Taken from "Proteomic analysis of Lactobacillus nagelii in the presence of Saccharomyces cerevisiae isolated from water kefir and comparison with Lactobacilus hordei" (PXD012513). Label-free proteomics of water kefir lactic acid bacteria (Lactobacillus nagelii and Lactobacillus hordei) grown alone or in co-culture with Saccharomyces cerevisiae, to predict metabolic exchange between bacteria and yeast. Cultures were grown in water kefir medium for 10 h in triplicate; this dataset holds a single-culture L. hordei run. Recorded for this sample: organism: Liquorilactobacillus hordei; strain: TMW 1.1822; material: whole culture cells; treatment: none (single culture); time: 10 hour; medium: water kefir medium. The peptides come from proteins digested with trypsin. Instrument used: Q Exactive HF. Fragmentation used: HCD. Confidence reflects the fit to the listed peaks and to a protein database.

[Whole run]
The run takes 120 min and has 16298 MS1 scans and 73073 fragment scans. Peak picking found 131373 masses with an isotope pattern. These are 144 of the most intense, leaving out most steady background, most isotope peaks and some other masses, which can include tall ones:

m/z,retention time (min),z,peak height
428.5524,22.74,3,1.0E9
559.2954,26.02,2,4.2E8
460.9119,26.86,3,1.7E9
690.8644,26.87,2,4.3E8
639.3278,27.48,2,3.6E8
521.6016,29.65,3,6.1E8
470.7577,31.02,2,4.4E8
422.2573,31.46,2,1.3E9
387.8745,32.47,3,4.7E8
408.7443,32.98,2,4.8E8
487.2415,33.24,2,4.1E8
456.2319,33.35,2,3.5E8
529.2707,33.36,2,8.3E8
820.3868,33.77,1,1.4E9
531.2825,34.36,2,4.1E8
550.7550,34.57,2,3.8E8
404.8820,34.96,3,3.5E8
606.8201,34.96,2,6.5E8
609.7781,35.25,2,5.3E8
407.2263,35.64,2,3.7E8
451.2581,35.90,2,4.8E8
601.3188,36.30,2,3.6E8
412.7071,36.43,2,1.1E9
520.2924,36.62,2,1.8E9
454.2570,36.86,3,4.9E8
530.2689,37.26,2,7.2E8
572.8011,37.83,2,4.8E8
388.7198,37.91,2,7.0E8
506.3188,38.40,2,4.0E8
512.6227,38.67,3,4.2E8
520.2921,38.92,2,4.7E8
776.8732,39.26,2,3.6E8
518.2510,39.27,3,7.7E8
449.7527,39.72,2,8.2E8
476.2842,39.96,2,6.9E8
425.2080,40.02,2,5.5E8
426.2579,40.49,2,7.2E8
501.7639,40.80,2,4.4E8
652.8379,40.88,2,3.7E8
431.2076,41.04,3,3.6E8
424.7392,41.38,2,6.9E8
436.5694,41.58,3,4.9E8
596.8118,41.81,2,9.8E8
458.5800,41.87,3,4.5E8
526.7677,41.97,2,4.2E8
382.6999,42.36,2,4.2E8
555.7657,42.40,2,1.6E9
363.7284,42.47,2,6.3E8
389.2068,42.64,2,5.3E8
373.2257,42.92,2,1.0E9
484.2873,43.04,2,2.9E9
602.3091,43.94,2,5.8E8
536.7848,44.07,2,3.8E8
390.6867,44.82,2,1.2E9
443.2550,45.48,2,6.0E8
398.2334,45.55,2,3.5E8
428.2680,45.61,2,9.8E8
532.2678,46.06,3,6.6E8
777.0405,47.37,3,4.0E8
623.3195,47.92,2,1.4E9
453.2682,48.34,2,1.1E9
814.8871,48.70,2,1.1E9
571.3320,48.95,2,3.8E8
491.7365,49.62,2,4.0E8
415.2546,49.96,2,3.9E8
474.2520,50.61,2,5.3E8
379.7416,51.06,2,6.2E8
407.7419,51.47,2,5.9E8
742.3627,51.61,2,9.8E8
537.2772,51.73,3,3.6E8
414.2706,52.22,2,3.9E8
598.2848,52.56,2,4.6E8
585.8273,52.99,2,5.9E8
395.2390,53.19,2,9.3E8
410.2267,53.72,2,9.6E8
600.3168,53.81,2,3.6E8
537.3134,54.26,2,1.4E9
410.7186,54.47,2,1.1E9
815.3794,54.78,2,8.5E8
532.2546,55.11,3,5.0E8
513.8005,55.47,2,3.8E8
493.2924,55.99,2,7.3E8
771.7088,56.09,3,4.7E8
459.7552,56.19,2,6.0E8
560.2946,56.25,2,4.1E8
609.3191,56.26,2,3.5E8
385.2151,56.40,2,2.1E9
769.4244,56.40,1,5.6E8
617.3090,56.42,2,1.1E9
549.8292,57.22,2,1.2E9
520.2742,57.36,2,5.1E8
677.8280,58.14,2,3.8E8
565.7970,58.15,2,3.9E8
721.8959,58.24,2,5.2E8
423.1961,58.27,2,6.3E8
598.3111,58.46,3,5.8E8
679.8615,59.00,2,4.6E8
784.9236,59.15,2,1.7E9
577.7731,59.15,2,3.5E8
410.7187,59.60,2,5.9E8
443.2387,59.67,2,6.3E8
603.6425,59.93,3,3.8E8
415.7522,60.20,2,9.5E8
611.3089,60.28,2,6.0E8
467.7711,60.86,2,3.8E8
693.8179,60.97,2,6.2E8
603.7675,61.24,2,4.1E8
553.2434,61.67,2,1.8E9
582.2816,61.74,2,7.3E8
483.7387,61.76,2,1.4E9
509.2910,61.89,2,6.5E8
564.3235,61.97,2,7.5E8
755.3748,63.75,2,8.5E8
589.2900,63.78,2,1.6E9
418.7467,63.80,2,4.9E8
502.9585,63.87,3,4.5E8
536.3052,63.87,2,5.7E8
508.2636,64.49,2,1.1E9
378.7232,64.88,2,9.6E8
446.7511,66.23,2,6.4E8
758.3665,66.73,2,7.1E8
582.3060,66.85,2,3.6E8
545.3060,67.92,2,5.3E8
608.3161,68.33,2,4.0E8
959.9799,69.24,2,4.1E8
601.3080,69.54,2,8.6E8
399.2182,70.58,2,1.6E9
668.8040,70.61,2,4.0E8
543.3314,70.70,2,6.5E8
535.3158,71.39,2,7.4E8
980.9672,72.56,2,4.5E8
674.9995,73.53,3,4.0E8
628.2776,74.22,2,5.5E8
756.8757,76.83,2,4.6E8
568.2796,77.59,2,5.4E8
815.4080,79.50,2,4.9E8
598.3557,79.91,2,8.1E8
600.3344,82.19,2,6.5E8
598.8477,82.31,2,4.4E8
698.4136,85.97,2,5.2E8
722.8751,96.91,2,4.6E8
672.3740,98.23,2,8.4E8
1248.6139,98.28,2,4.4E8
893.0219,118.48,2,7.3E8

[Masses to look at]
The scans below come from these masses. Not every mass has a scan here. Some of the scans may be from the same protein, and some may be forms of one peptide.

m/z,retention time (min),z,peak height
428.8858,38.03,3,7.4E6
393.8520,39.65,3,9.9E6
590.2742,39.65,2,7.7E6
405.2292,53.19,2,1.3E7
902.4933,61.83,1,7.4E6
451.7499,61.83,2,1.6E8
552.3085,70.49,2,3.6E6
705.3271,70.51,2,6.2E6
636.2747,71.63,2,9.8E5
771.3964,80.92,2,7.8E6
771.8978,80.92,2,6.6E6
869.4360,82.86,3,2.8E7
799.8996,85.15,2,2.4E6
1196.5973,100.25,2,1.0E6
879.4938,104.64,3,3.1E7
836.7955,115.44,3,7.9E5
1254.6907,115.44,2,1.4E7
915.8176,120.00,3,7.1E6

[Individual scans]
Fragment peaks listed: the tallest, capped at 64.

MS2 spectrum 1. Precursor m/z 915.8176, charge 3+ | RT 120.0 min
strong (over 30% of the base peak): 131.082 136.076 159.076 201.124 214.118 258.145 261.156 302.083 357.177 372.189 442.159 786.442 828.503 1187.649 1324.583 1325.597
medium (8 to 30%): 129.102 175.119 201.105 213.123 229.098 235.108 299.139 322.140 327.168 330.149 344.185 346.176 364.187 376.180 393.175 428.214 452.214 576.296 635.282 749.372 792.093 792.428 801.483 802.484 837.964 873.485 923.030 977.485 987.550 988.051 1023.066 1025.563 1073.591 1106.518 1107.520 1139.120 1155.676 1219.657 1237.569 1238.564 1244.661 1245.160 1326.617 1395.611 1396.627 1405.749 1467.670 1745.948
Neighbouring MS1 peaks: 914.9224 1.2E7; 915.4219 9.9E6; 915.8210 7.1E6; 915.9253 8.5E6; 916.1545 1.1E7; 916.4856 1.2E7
Best match: SAVNPMTAEVAAFTSILQKPLSLDNK
Confidence: very high
Competing matches: none
Source protein: Oxidoreductase (BSQ49_02175, A0A3Q8C8P6, Liquorilactobacillus hordei)
Peak identities: 129.10: y1-H2O, 131.08: y2++, 159.08: b2, 258.15: b3, 261.16: y2, 330.15: internal-PMT, 372.19: b4, 376.18: y3, 452.21: b5-NH3, 576.30: y5, 786.44: y7, 837.96: y15++, 873.49: y16++, 923.03: y17++, 987.55: y18++, 1023.07: y19++, 1025.56: y9-NH3, 1073.59: y20++, 1139.12: y21++, 1155.68: y10, 1187.65: y22++, 1244.66: y23++, 1245.16: y23++ 13C

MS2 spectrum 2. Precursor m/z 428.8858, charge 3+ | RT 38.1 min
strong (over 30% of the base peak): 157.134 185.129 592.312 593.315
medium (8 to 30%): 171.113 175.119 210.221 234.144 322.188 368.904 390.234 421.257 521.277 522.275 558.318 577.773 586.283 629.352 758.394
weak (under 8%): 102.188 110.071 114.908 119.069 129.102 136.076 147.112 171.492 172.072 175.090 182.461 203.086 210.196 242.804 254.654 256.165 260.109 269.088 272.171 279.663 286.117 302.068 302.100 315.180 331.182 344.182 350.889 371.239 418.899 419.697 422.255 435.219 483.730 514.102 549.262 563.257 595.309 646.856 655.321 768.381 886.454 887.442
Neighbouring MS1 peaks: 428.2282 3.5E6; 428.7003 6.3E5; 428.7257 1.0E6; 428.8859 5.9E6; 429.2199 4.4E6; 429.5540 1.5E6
Best match: unassigned

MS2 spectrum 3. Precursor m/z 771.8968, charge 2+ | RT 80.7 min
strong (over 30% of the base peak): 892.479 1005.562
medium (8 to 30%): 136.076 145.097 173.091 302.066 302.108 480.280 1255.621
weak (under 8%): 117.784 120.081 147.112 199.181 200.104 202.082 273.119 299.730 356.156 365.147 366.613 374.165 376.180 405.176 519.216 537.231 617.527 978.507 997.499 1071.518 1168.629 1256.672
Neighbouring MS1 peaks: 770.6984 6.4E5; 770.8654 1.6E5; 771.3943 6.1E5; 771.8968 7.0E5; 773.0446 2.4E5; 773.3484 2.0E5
Best match: TANSYLPSEVYGLK selected as M+1
Confidence: high
Competing matches: none
Source protein: Oxidoreductase (BSQ49_02175, A0A3Q8C8P6, Liquorilactobacillus hordei)
Peak identities: 136.08: Y immonium, 145.10: a2, 147.11: y1, 173.09: b2, 202.08: internal-NS, 273.12: internal-ANS, 356.16: b4-H2O, 365.15: internal-NSY, 374.17: b4, 480.28: y4, 519.22: b5-H2O, 537.23: b5, 892.48: y8, 1005.56: y9, 1168.63: y10

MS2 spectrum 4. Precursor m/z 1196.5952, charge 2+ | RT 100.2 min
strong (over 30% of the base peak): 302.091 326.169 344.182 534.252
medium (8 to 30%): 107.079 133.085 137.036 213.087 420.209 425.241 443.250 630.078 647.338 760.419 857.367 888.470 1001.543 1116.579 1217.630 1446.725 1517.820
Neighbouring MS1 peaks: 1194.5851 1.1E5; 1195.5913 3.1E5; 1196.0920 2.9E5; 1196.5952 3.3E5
Best match: ETIVMDNAADLTDIQLINGSEK selected as M+2
Confidence: high
Competing matches: none
Source protein: Oxidoreductase (BSQ49_02175, A0A3Q8C8P6, Liquorilactobacillus hordei)
Peak identities: 213.09: b2-H2O, 326.17: b3-H2O, 344.18: b3, 420.21: y4, 425.24: b4-H2O, 443.25: b4, 534.25: y5, 647.34: y6, 760.42: y7, 857.37: b8-NH3, 888.47: y8, 1116.58: y10, 1217.63: y11

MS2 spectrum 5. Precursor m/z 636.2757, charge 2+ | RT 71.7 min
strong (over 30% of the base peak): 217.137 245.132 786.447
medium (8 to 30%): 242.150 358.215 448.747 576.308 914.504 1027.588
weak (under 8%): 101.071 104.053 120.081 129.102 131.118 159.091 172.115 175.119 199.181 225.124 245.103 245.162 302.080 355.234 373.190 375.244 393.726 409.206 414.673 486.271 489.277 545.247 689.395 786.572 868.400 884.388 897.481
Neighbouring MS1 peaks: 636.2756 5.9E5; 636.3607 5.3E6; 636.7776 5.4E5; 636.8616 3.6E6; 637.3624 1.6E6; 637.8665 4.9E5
Best match: unknown

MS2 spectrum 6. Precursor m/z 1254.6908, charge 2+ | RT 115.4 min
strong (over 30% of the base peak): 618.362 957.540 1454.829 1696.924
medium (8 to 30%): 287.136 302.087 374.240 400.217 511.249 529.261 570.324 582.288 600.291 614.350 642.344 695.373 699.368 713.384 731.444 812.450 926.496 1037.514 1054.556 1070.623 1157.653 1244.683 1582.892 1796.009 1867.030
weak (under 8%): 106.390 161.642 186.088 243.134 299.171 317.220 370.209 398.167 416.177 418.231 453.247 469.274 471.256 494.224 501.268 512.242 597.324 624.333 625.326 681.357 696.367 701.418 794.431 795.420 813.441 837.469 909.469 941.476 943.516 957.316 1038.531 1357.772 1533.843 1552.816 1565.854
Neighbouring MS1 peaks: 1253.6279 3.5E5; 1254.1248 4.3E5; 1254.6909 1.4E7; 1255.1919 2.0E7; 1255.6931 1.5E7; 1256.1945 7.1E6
Best match: IETGQIAVNQPLSSLPELPFGGIK
Confidence: very high
Competing matches: none
Source protein: Succinate-semialdehyde dehydrogenase (BSQ49_09755, A0A3Q8CAE4, Liquorilactobacillus hordei)
Peak identities: 186.09: internal-GQ, 243.13: b2, 287.14: internal-TGQ, 299.17: internal-GQI, 317.22: y3, 370.21: internal-GQIA, 374.24: y4, 400.22: internal-TGQI, 416.18: internal-ETGQ, 453.25: internal-NQPL, 501.27: a5, 511.25: b5-H2O, 529.26: b5, 614.35: a6, 618.36: y6, 624.33: b6-H2O, 625.33: b6-NH3, 642.34: b6, 695.37: b7-H2O, 713.38: b7, 731.44: y7, 795.42: b8-NH3, 812.45: b8, 909.47: b9-NH3, 926.50: b9, 957.54: y9, 1054.56: b10, 1070.62: y10, 1157.65: y11, 1244.68: y12, 1357.77: y13, 1454.83: y14, 1565.85: y15-NH3, 1582.89: y15, 1696.92: y16, 1796.01: y17, 1867.03: y18

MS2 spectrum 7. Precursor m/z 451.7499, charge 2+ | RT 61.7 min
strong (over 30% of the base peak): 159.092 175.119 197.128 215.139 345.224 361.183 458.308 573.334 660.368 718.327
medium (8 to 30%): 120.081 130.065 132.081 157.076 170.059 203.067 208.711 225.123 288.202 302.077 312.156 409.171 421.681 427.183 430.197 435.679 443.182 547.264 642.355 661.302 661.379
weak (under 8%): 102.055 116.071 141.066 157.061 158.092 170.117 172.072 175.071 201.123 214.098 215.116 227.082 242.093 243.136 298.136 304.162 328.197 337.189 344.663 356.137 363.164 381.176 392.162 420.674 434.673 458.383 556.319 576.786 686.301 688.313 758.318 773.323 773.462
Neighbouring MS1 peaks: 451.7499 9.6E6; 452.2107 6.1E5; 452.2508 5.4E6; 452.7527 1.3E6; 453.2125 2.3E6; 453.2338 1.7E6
Best match: ELSDLGIR
Confidence: very high
Competing matches: none
Source protein: Succinate-semialdehyde dehydrogenase (BSQ49_09755, A0A3Q8CAE4, Liquorilactobacillus hordei)
Peak identities: 102.06: a1, 158.09: y1-NH3, 175.07: internal-SD-CO, 175.12: y1, 201.12: internal-LS, 203.07: internal-SD, 215.14: a2, 225.12: b2-H2O, 243.14: b2, 288.20: y2, 312.16: b3-H2O, 328.20: y3-NH3, 345.22: y3, 427.18: b4-H2O, 458.31: y4, 573.33: y5, 642.36: y6-H2O, 660.37: y6

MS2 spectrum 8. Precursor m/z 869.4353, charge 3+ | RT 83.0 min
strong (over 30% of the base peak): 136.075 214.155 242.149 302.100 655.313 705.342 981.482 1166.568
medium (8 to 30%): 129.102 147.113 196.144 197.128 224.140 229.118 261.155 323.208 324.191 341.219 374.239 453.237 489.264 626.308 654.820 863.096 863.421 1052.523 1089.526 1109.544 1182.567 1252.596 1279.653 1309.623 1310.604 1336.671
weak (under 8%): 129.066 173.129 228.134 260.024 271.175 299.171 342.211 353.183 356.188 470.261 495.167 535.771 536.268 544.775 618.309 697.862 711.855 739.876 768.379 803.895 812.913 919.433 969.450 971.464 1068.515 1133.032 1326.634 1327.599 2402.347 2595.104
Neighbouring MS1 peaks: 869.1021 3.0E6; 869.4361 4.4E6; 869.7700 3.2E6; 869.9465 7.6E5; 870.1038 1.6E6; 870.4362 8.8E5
Best match: QIVELANHSNYGLGGAIYSEDLNK selected as M+1
Confidence: very high
Competing matches: none
Source protein: Succinate-semialdehyde dehydrogenase (BSQ49_09755, A0A3Q8CAE4, Liquorilactobacillus hordei)
Peak identities: 129.07: internal-GA, 129.10: y1-H2O, 136.08: Y immonium, 147.11: y1, 214.16: a2, 224.14: b2-H2O, 228.13: internal-LN, 229.12: internal-VE, 242.15: b2, 261.16: y2, 299.17: internal-LAN, 323.21: b3-H2O, 324.19: b3-NH3, 341.22: b3, 374.24: y3, 453.24: b8++, 470.26: b4, 489.26: y4, 544.78: b10-H2O++, 618.31: y5, 626.31: b11-H2O++, 654.82: b12-H2O++, 655.31: b12-NH3++, 705.34: y6, 711.86: b13-NH3++, 739.88: b14-H2O++, 768.38: b15-H2O++, 803.90: b16-H2O++, 812.91: b16++, 863.10: precursor-H2O+++, 863.42: precursor-NH3+++, 919.43: y17++, 981.48: y8, 1052.52: y9, 1068.52: y20++, 1089.53: b10-NH3, 1109.54: y10, 1133.03: y21++, 1166.57: y11, 1182.57: y22++, 1252.60: b11-NH3, 1279.65: y12, 1309.62: b12-NH3, 1326.63: b12, 1336.67: y13

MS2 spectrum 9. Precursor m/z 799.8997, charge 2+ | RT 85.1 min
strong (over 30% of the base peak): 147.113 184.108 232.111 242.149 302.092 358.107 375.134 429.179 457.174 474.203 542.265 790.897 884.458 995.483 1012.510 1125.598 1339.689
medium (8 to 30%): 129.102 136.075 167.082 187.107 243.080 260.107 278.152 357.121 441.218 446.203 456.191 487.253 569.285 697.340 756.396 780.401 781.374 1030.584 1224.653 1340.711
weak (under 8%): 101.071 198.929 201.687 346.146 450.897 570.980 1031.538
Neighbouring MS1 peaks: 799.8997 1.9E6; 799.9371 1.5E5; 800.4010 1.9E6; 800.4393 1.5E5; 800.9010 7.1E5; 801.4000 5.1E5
Best match: QMDVIQGATLTYMK
Confidence: very high
Competing matches: none
Source protein: Oxidoreductase (BSQ49_02175, A0A3Q8C8P6, Liquorilactobacillus hordei)
Peak identities: 101.07: a1, 129.10: y1-H2O, 136.08: Y immonium, 147.11: y1, 232.11: a2, 242.15: internal-IQ, 243.08: b2-NH3, 260.11: b2, 278.15: y2, 346.15: internal-MDV, 357.12: b3-H2O, 358.11: b3-NH3, 375.13: b3, 441.22: y3, 456.19: b4-H2O, 457.17: b4-NH3, 474.20: b4, 542.27: y4, 697.34: b6-H2O, 756.40: y6, 790.90: precursor-H2O++, 884.46: y8, 995.48: y9-NH3, 1012.51: y9, 1125.60: y10, 1339.69: y12

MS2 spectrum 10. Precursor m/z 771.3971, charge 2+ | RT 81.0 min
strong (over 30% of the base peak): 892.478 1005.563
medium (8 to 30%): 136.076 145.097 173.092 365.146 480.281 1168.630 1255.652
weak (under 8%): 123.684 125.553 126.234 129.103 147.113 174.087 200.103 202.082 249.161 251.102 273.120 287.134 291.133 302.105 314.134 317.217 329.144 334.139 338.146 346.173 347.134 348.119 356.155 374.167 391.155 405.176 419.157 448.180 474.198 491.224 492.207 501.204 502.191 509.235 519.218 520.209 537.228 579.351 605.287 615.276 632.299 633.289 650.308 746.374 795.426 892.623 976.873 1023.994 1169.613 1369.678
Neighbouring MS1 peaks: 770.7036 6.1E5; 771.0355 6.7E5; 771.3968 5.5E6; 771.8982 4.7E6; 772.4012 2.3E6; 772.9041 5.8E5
Best match: TANSYLPSEVYGLK
Confidence: very high
Competing matches: none
Source protein: Oxidoreductase (BSQ49_02175, A0A3Q8C8P6, Liquorilactobacillus hordei)
Peak identities: 129.10: y1-H2O, 136.08: Y immonium, 145.10: a2, 147.11: y1, 173.09: b2, 174.09: internal-NS-CO, 202.08: internal-NS, 251.10: internal-SY, 273.12: internal-ANS, 287.13: b3, 314.13: internal-PSE, 317.22: y3, 346.17: a4, 347.13: internal-NSY-H2O, 356.16: b4-H2O, 365.15: internal-NSY, 374.17: b4, 480.28: y4, 509.24: a5, 519.22: b5-H2O, 520.21: b5-NH3, 537.23: b5, 579.35: y5, 632.30: b6-H2O, 633.29: b6-NH3, 650.31: b6, 795.43: y7, 892.48: y8, 1005.56: y9, 1168.63: y10, 1255.65: y11

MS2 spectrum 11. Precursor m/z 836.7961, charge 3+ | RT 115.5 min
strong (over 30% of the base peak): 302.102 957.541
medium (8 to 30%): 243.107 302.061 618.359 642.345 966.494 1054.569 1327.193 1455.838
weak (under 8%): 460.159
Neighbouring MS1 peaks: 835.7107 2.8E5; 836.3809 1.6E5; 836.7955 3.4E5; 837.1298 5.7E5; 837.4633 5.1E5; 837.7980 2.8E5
Same neutral mass as scan 6, at another charge and at about the same time. Recurring here: that scan's b6, b10, y6 and y9.
Best match: IETGQIAVNQPLSSLPELPFGGIK
Confidence: low
Competing matches: none
Source protein: Succinate-semialdehyde dehydrogenase (BSQ49_09755, A0A3Q8CAE4, Liquorilactobacillus hordei), if the peptide is right
Peak identities: 243.11: internal-NQ, 618.36: y6, 642.35: b6, 957.54: y9, 1054.57: b10

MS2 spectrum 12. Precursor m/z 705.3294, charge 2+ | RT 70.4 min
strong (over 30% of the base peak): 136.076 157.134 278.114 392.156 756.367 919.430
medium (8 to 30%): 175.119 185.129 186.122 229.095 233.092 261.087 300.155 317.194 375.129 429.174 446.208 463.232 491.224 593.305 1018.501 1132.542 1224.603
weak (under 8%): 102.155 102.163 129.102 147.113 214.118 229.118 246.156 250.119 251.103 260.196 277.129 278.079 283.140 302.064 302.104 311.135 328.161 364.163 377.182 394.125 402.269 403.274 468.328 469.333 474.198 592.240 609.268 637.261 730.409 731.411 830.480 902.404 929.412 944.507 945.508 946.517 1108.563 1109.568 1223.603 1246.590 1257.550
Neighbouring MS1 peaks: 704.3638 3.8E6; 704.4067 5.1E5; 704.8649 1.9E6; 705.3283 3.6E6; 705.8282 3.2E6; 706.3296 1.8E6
Best match: YNNVYYFEAAR
Confidence: very high
Competing matches: none
Source protein: Oxidoreductase (BSQ49_02175, A0A3Q8C8P6, Liquorilactobacillus hordei)
Peak identities: 136.08: Y immonium, 175.12: y1, 186.12: internal-NV-CO, 214.12: internal-NV, 229.10: internal-NN, 246.16: y2, 250.12: a2, 261.09: b2-NH3, 278.11: b2, 317.19: y3, 328.16: internal-NNV, 364.16: a3, 375.13: b3-NH3, 377.18: internal-NVY, 392.16: b3, 463.23: a4, 474.20: b4-NH3, 491.22: b4, 593.31: y5, 637.26: b5-NH3, 756.37: y6, 902.40: y7-NH3, 919.43: y7, 1018.50: y8, 1132.54: y9, 1246.59: y10
Apparently also in the isolation window: AIDYDVAQEAALK [z=2] - 147.11: y1, 185.13: b2, 260.20: y2, 300.16: b3, 402.27: y4, 730.41: y7, 944.51: y9

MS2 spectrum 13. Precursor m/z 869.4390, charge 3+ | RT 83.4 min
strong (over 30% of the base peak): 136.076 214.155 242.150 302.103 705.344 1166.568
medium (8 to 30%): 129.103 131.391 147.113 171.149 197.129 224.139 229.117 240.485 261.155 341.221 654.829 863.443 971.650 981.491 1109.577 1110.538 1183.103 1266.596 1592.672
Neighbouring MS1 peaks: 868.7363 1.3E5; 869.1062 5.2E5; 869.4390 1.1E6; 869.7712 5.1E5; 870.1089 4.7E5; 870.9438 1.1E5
Best match: QIVELANHSNYGLGGAIYSEDLNK selected as M+1
Confidence: high
Competing matches: none
Source protein: Succinate-semialdehyde dehydrogenase (BSQ49_09755, A0A3Q8CAE4, Liquorilactobacillus hordei)
Peak identities: 129.10: y1-H2O, 136.08: Y immonium, 147.11: y1, 214.16: a2, 224.14: b2-H2O, 229.12: internal-VE, 242.15: b2, 261.16: y2, 341.22: b3, 705.34: y6, 981.49: y8, 1166.57: y11

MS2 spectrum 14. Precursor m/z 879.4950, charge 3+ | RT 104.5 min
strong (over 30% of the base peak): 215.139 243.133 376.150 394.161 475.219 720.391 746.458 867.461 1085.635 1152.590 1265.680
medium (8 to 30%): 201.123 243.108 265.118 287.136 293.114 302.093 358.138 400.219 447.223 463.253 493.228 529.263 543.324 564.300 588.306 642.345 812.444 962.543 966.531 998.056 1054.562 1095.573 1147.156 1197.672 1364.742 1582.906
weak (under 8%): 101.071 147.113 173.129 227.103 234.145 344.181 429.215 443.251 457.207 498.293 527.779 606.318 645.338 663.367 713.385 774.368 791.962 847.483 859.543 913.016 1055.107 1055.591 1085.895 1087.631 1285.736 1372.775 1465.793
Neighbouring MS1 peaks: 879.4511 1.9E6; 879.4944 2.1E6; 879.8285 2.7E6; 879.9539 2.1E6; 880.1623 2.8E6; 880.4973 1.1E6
Relative to scan 6, the neutral mass is about 128.10 Da heavier. Shared peaks include that scan's b2, b5, b6, b7, b8 and b10. Shifted by that mass: scan 6's y6 to 746.46 (y7 here), y7 to 859.54 (y8 here), y9 to 1085.64 (y10 here), y11 to 1285.74 (y12 here), y12 to 1372.78 (y13 here).
Best match: IETGQIAVNQPLSSLPELPFGGIKK
Confidence: very high
Competing matches: none
Source protein: Succinate-semialdehyde dehydrogenase (BSQ49_09755, A0A3Q8CAE4, Liquorilactobacillus hordei)
Peak identities: 101.07: Q immonium, 147.11: y1, 215.14: a2, 243.13: b2, 287.14: internal-TGQ, 344.18: b3, 400.22: internal-TGQI, 498.29: internal-PLSSL, 529.26: b5, 543.32: y10++, 642.35: b6, 713.39: b7, 746.46: y7, 791.96: y15++, 812.44: b8, 847.48: y16-NH3++, 859.54: y8, 913.02: y17++, 962.54: y18++, 998.06: y19++, 1054.56: b10, 1085.64: y10, 1147.16: y22++, 1197.67: y23++, 1285.74: y12, 1372.78: y13, 1582.91: y15
Apparently also in the isolation window: EYTVLGEVFGVTTQSK [z=2] - 234.15: y2, 293.11: b2, 394.16: b3, 463.25: y4, 493.23: b4, 564.30: y5, 663.37: y6, 720.39: y7, 867.46: y8, 966.53: y9, 1095.57: y10, 1152.59: y11, 1265.68: y12, 1364.74: y13, 1465.79: y14

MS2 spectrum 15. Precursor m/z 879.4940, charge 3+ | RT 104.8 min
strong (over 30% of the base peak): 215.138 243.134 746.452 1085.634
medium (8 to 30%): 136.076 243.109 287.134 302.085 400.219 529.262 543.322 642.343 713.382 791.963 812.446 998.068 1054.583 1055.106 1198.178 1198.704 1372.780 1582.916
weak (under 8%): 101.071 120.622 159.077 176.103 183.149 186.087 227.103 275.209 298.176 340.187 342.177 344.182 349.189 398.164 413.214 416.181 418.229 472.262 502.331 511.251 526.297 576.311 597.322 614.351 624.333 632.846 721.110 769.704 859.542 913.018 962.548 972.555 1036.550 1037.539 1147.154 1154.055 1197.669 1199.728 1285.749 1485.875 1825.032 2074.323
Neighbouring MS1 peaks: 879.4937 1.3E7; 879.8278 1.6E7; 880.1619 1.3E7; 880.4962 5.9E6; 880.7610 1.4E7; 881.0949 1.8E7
The same precursor as scan 14 and at about the same time. The peaks in common include scan 14's y13, y15, y15++, y17++, y18++, y19++, y22++ and y23++.
Best match: IETGQIAVNQPLSSLPELPFGGIKK
Confidence: very high
Competing matches: none
Source protein: Succinate-semialdehyde dehydrogenase (BSQ49_09755, A0A3Q8CAE4, Liquorilactobacillus hordei)
Peak identities: 101.07: Q immonium, 159.08: internal-TG, 186.09: internal-GQ, 215.14: a2, 227.10: internal-PE, 243.11: internal-NQ, 243.13: b2, 275.21: y2, 287.13: internal-TGQ, 298.18: internal-PLS, 340.19: internal-LPE, 342.18: internal-VNQ, 344.18: b3, 400.22: internal-TGQI, 413.21: internal-AVNQ, 416.18: internal-ETGQ, 502.33: y5, 511.25: b5-H2O, 529.26: b5, 543.32: y10++, 614.35: a6, 624.33: b6-H2O, 642.34: b6, 713.38: b7, 746.45: y7, 791.96: y15++, 812.45: b8, 859.54: y8, 913.02: y17++, 962.55: y18++, 998.07: y19++, 1036.55: b10-H2O, 1037.54: b10-NH3, 1085.63: y10, 1147.15: y22++, 1197.67: y23++, 1198.70: y11, 1285.75: y12, 1372.78: y13, 1485.88: y14, 1582.92: y15, 1825.03: y17

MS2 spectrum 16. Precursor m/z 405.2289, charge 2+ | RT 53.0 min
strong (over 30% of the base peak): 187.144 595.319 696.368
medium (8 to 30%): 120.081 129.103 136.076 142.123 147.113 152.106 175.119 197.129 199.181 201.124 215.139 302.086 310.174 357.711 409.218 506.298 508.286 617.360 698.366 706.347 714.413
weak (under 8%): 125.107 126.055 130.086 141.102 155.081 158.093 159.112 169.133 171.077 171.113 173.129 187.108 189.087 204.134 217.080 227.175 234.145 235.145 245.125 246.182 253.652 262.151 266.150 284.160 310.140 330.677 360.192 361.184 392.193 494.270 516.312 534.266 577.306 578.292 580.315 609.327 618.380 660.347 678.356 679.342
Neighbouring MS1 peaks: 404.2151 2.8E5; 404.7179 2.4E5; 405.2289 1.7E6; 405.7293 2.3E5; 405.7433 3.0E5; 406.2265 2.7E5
Best match: LTSVFSR
Confidence: very high
Competing matches: none
Source protein: Oxidoreductase (BSQ49_02175, A0A3Q8C8P6, Liquorilactobacillus hordei)
Peak identities: 120.08: F immonium, 158.09: y1-NH3, 159.11: internal-SV-CO, 171.08: internal-TS-H2O, 175.12: y1, 187.11: internal-SV, 187.14: a2, 189.09: internal-TS, 197.13: b2-H2O, 215.14: b2, 245.13: y2-NH3, 262.15: y2, 284.16: b3-H2O, 392.19: y3-NH3, 409.22: y3, 508.29: y4, 577.31: y5-H2O, 578.29: y5-NH3, 595.32: y5, 678.36: y6-H2O, 679.34: y6-NH3, 696.37: y6

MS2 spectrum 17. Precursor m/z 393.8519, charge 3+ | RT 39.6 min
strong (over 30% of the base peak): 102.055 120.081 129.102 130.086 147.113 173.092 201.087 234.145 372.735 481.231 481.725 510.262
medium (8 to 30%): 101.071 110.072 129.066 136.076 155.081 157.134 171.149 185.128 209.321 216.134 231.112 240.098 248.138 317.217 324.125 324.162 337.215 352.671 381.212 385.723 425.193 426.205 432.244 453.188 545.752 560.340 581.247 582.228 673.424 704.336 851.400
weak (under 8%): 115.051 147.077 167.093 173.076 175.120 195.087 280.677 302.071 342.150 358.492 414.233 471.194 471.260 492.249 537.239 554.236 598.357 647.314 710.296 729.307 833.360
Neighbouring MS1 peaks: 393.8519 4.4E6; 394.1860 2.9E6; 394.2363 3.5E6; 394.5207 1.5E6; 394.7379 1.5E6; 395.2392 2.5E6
Best match: AEQFGHEFSK
Confidence: very high
Competing matches: none
Source protein: Oxidoreductase (BSQ49_02175, A0A3Q8C8P6, Liquorilactobacillus hordei)
Peak identities: 101.07: Q immonium, 102.06: E immonium, 110.07: H immonium, 120.08: F immonium, 129.10: y1-H2O, 130.09: y1-NH3, 147.11: y1, 167.09: internal-GH-CO, 173.09: a2, 195.09: internal-GH, 201.09: b2, 216.13: y2-H2O, 234.15: y2, 324.16: y5++, 352.67: y6++, 381.21: y3, 426.21: y7++, 481.23: y8-H2O++, 481.73: y8-NH3++, 492.25: y4-H2O, 545.75: y9-H2O++, 647.31: y5, 704.34: y6, 851.40: y7

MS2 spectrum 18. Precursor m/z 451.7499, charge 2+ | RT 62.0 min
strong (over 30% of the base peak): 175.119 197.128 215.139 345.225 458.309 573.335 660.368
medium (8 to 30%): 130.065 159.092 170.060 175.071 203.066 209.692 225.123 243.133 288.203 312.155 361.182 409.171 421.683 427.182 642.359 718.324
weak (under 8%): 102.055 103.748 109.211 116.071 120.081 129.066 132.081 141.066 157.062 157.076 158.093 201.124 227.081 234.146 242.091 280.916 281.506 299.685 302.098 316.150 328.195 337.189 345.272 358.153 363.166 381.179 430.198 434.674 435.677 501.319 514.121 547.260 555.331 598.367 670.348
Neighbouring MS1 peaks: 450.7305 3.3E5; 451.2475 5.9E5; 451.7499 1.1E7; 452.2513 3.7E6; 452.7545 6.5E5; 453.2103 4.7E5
The same precursor as scan 7 and at about the same time. Shared peaks include that scan's b2, y1, y2, y3, y4, y5 and y6.
Best match: ELSDLGIR
Confidence: very high
Competing matches: none
Source protein: Succinate-semialdehyde dehydrogenase (BSQ49_09755, A0A3Q8CAE4, Liquorilactobacillus hordei)
Peak identities: 102.06: a1, 158.09: y1-NH3, 175.07: internal-SD-CO, 175.12: y1, 201.12: internal-LS, 203.07: internal-SD, 215.14: a2, 225.12: b2-H2O, 243.13: b2, 288.20: y2, 312.16: b3-H2O, 316.15: internal-LSD, 328.20: y3-NH3, 345.23: y3, 427.18: b4-H2O, 458.31: y4, 555.33: y5-H2O, 573.34: y5, 642.36: y6-H2O, 660.37: y6

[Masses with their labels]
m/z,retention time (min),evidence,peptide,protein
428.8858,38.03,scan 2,unlabelled,-
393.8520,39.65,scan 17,AEQFGHEFSK,Oxidoreductase (A0A3Q8C8P6)
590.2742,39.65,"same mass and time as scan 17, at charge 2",AEQFGHEFSK,Oxidoreductase (A0A3Q8C8P6)
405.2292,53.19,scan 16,LTSVFSR,Oxidoreductase (A0A3Q8C8P6)
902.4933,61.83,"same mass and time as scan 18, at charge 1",ELSDLGIR,Succinate-semialdehyde dehydrogenase (A0A3Q8CAE4)
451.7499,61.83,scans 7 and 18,ELSDLGIR,Succinate-semialdehyde dehydrogenase (A0A3Q8CAE4)
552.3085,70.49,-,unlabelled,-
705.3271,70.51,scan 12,YNNVYYFEAAR,Oxidoreductase (A0A3Q8C8P6)
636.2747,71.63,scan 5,unlabelled,-
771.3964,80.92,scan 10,TANSYLPSEVYGLK,Oxidoreductase (A0A3Q8C8P6)
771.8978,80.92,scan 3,TANSYLPSEVYGLK selected as M+1,Oxidoreductase (A0A3Q8C8P6)
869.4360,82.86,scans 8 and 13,QIVELANHSNYGLGGAIYSEDLNK selected as M+1,Succinate-semialdehyde dehydrogenase (A0A3Q8CAE4)
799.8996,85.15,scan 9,QMDVIQGATLTYMK,Oxidoreductase (A0A3Q8C8P6)
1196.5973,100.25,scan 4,ETIVMDNAADLTDIQLINGSEK selected as M+2,Oxidoreductase (A0A3Q8C8P6)
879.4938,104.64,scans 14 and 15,IETGQIAVNQPLSSLPELPFGGIKK,Succinate-semialdehyde dehydrogenase (A0A3Q8CAE4)
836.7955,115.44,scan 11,IETGQIAVNQPLSSLPELPFGGIK (uncertain),"Succinate-semialdehyde dehydrogenase (A0A3Q8CAE4), if the peptide is right"
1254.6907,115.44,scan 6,IETGQIAVNQPLSSLPELPFGGIK,Succinate-semialdehyde dehydrogenase (A0A3Q8CAE4)
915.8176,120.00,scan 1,SAVNPMTAEVAAFTSILQKPLSLDNK,Oxidoreductase (A0A3Q8C8P6)

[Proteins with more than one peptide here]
- Scans 1, 3, 4, 9, 10, 12, 16 and 17: 7 peptides of Oxidoreductase (BSQ49_02175, A0A3Q8C8P6, Liquorilactobacillus hordei). These scans cover residues 28-34, 39-48, 114-124, 140-153, 233-268 and 275-300 of its 335 residues.
- Scans 6, 7, 8, 13, 14, 15 and 18: 4 peptides of Succinate-semialdehyde dehydrogenase (BSQ49_09755, A0A3Q8CAE4, Liquorilactobacillus hordei). These scans cover residues 378-401, 409-433 and 439-446 of its 456 residues. Scan 11 may belong here too.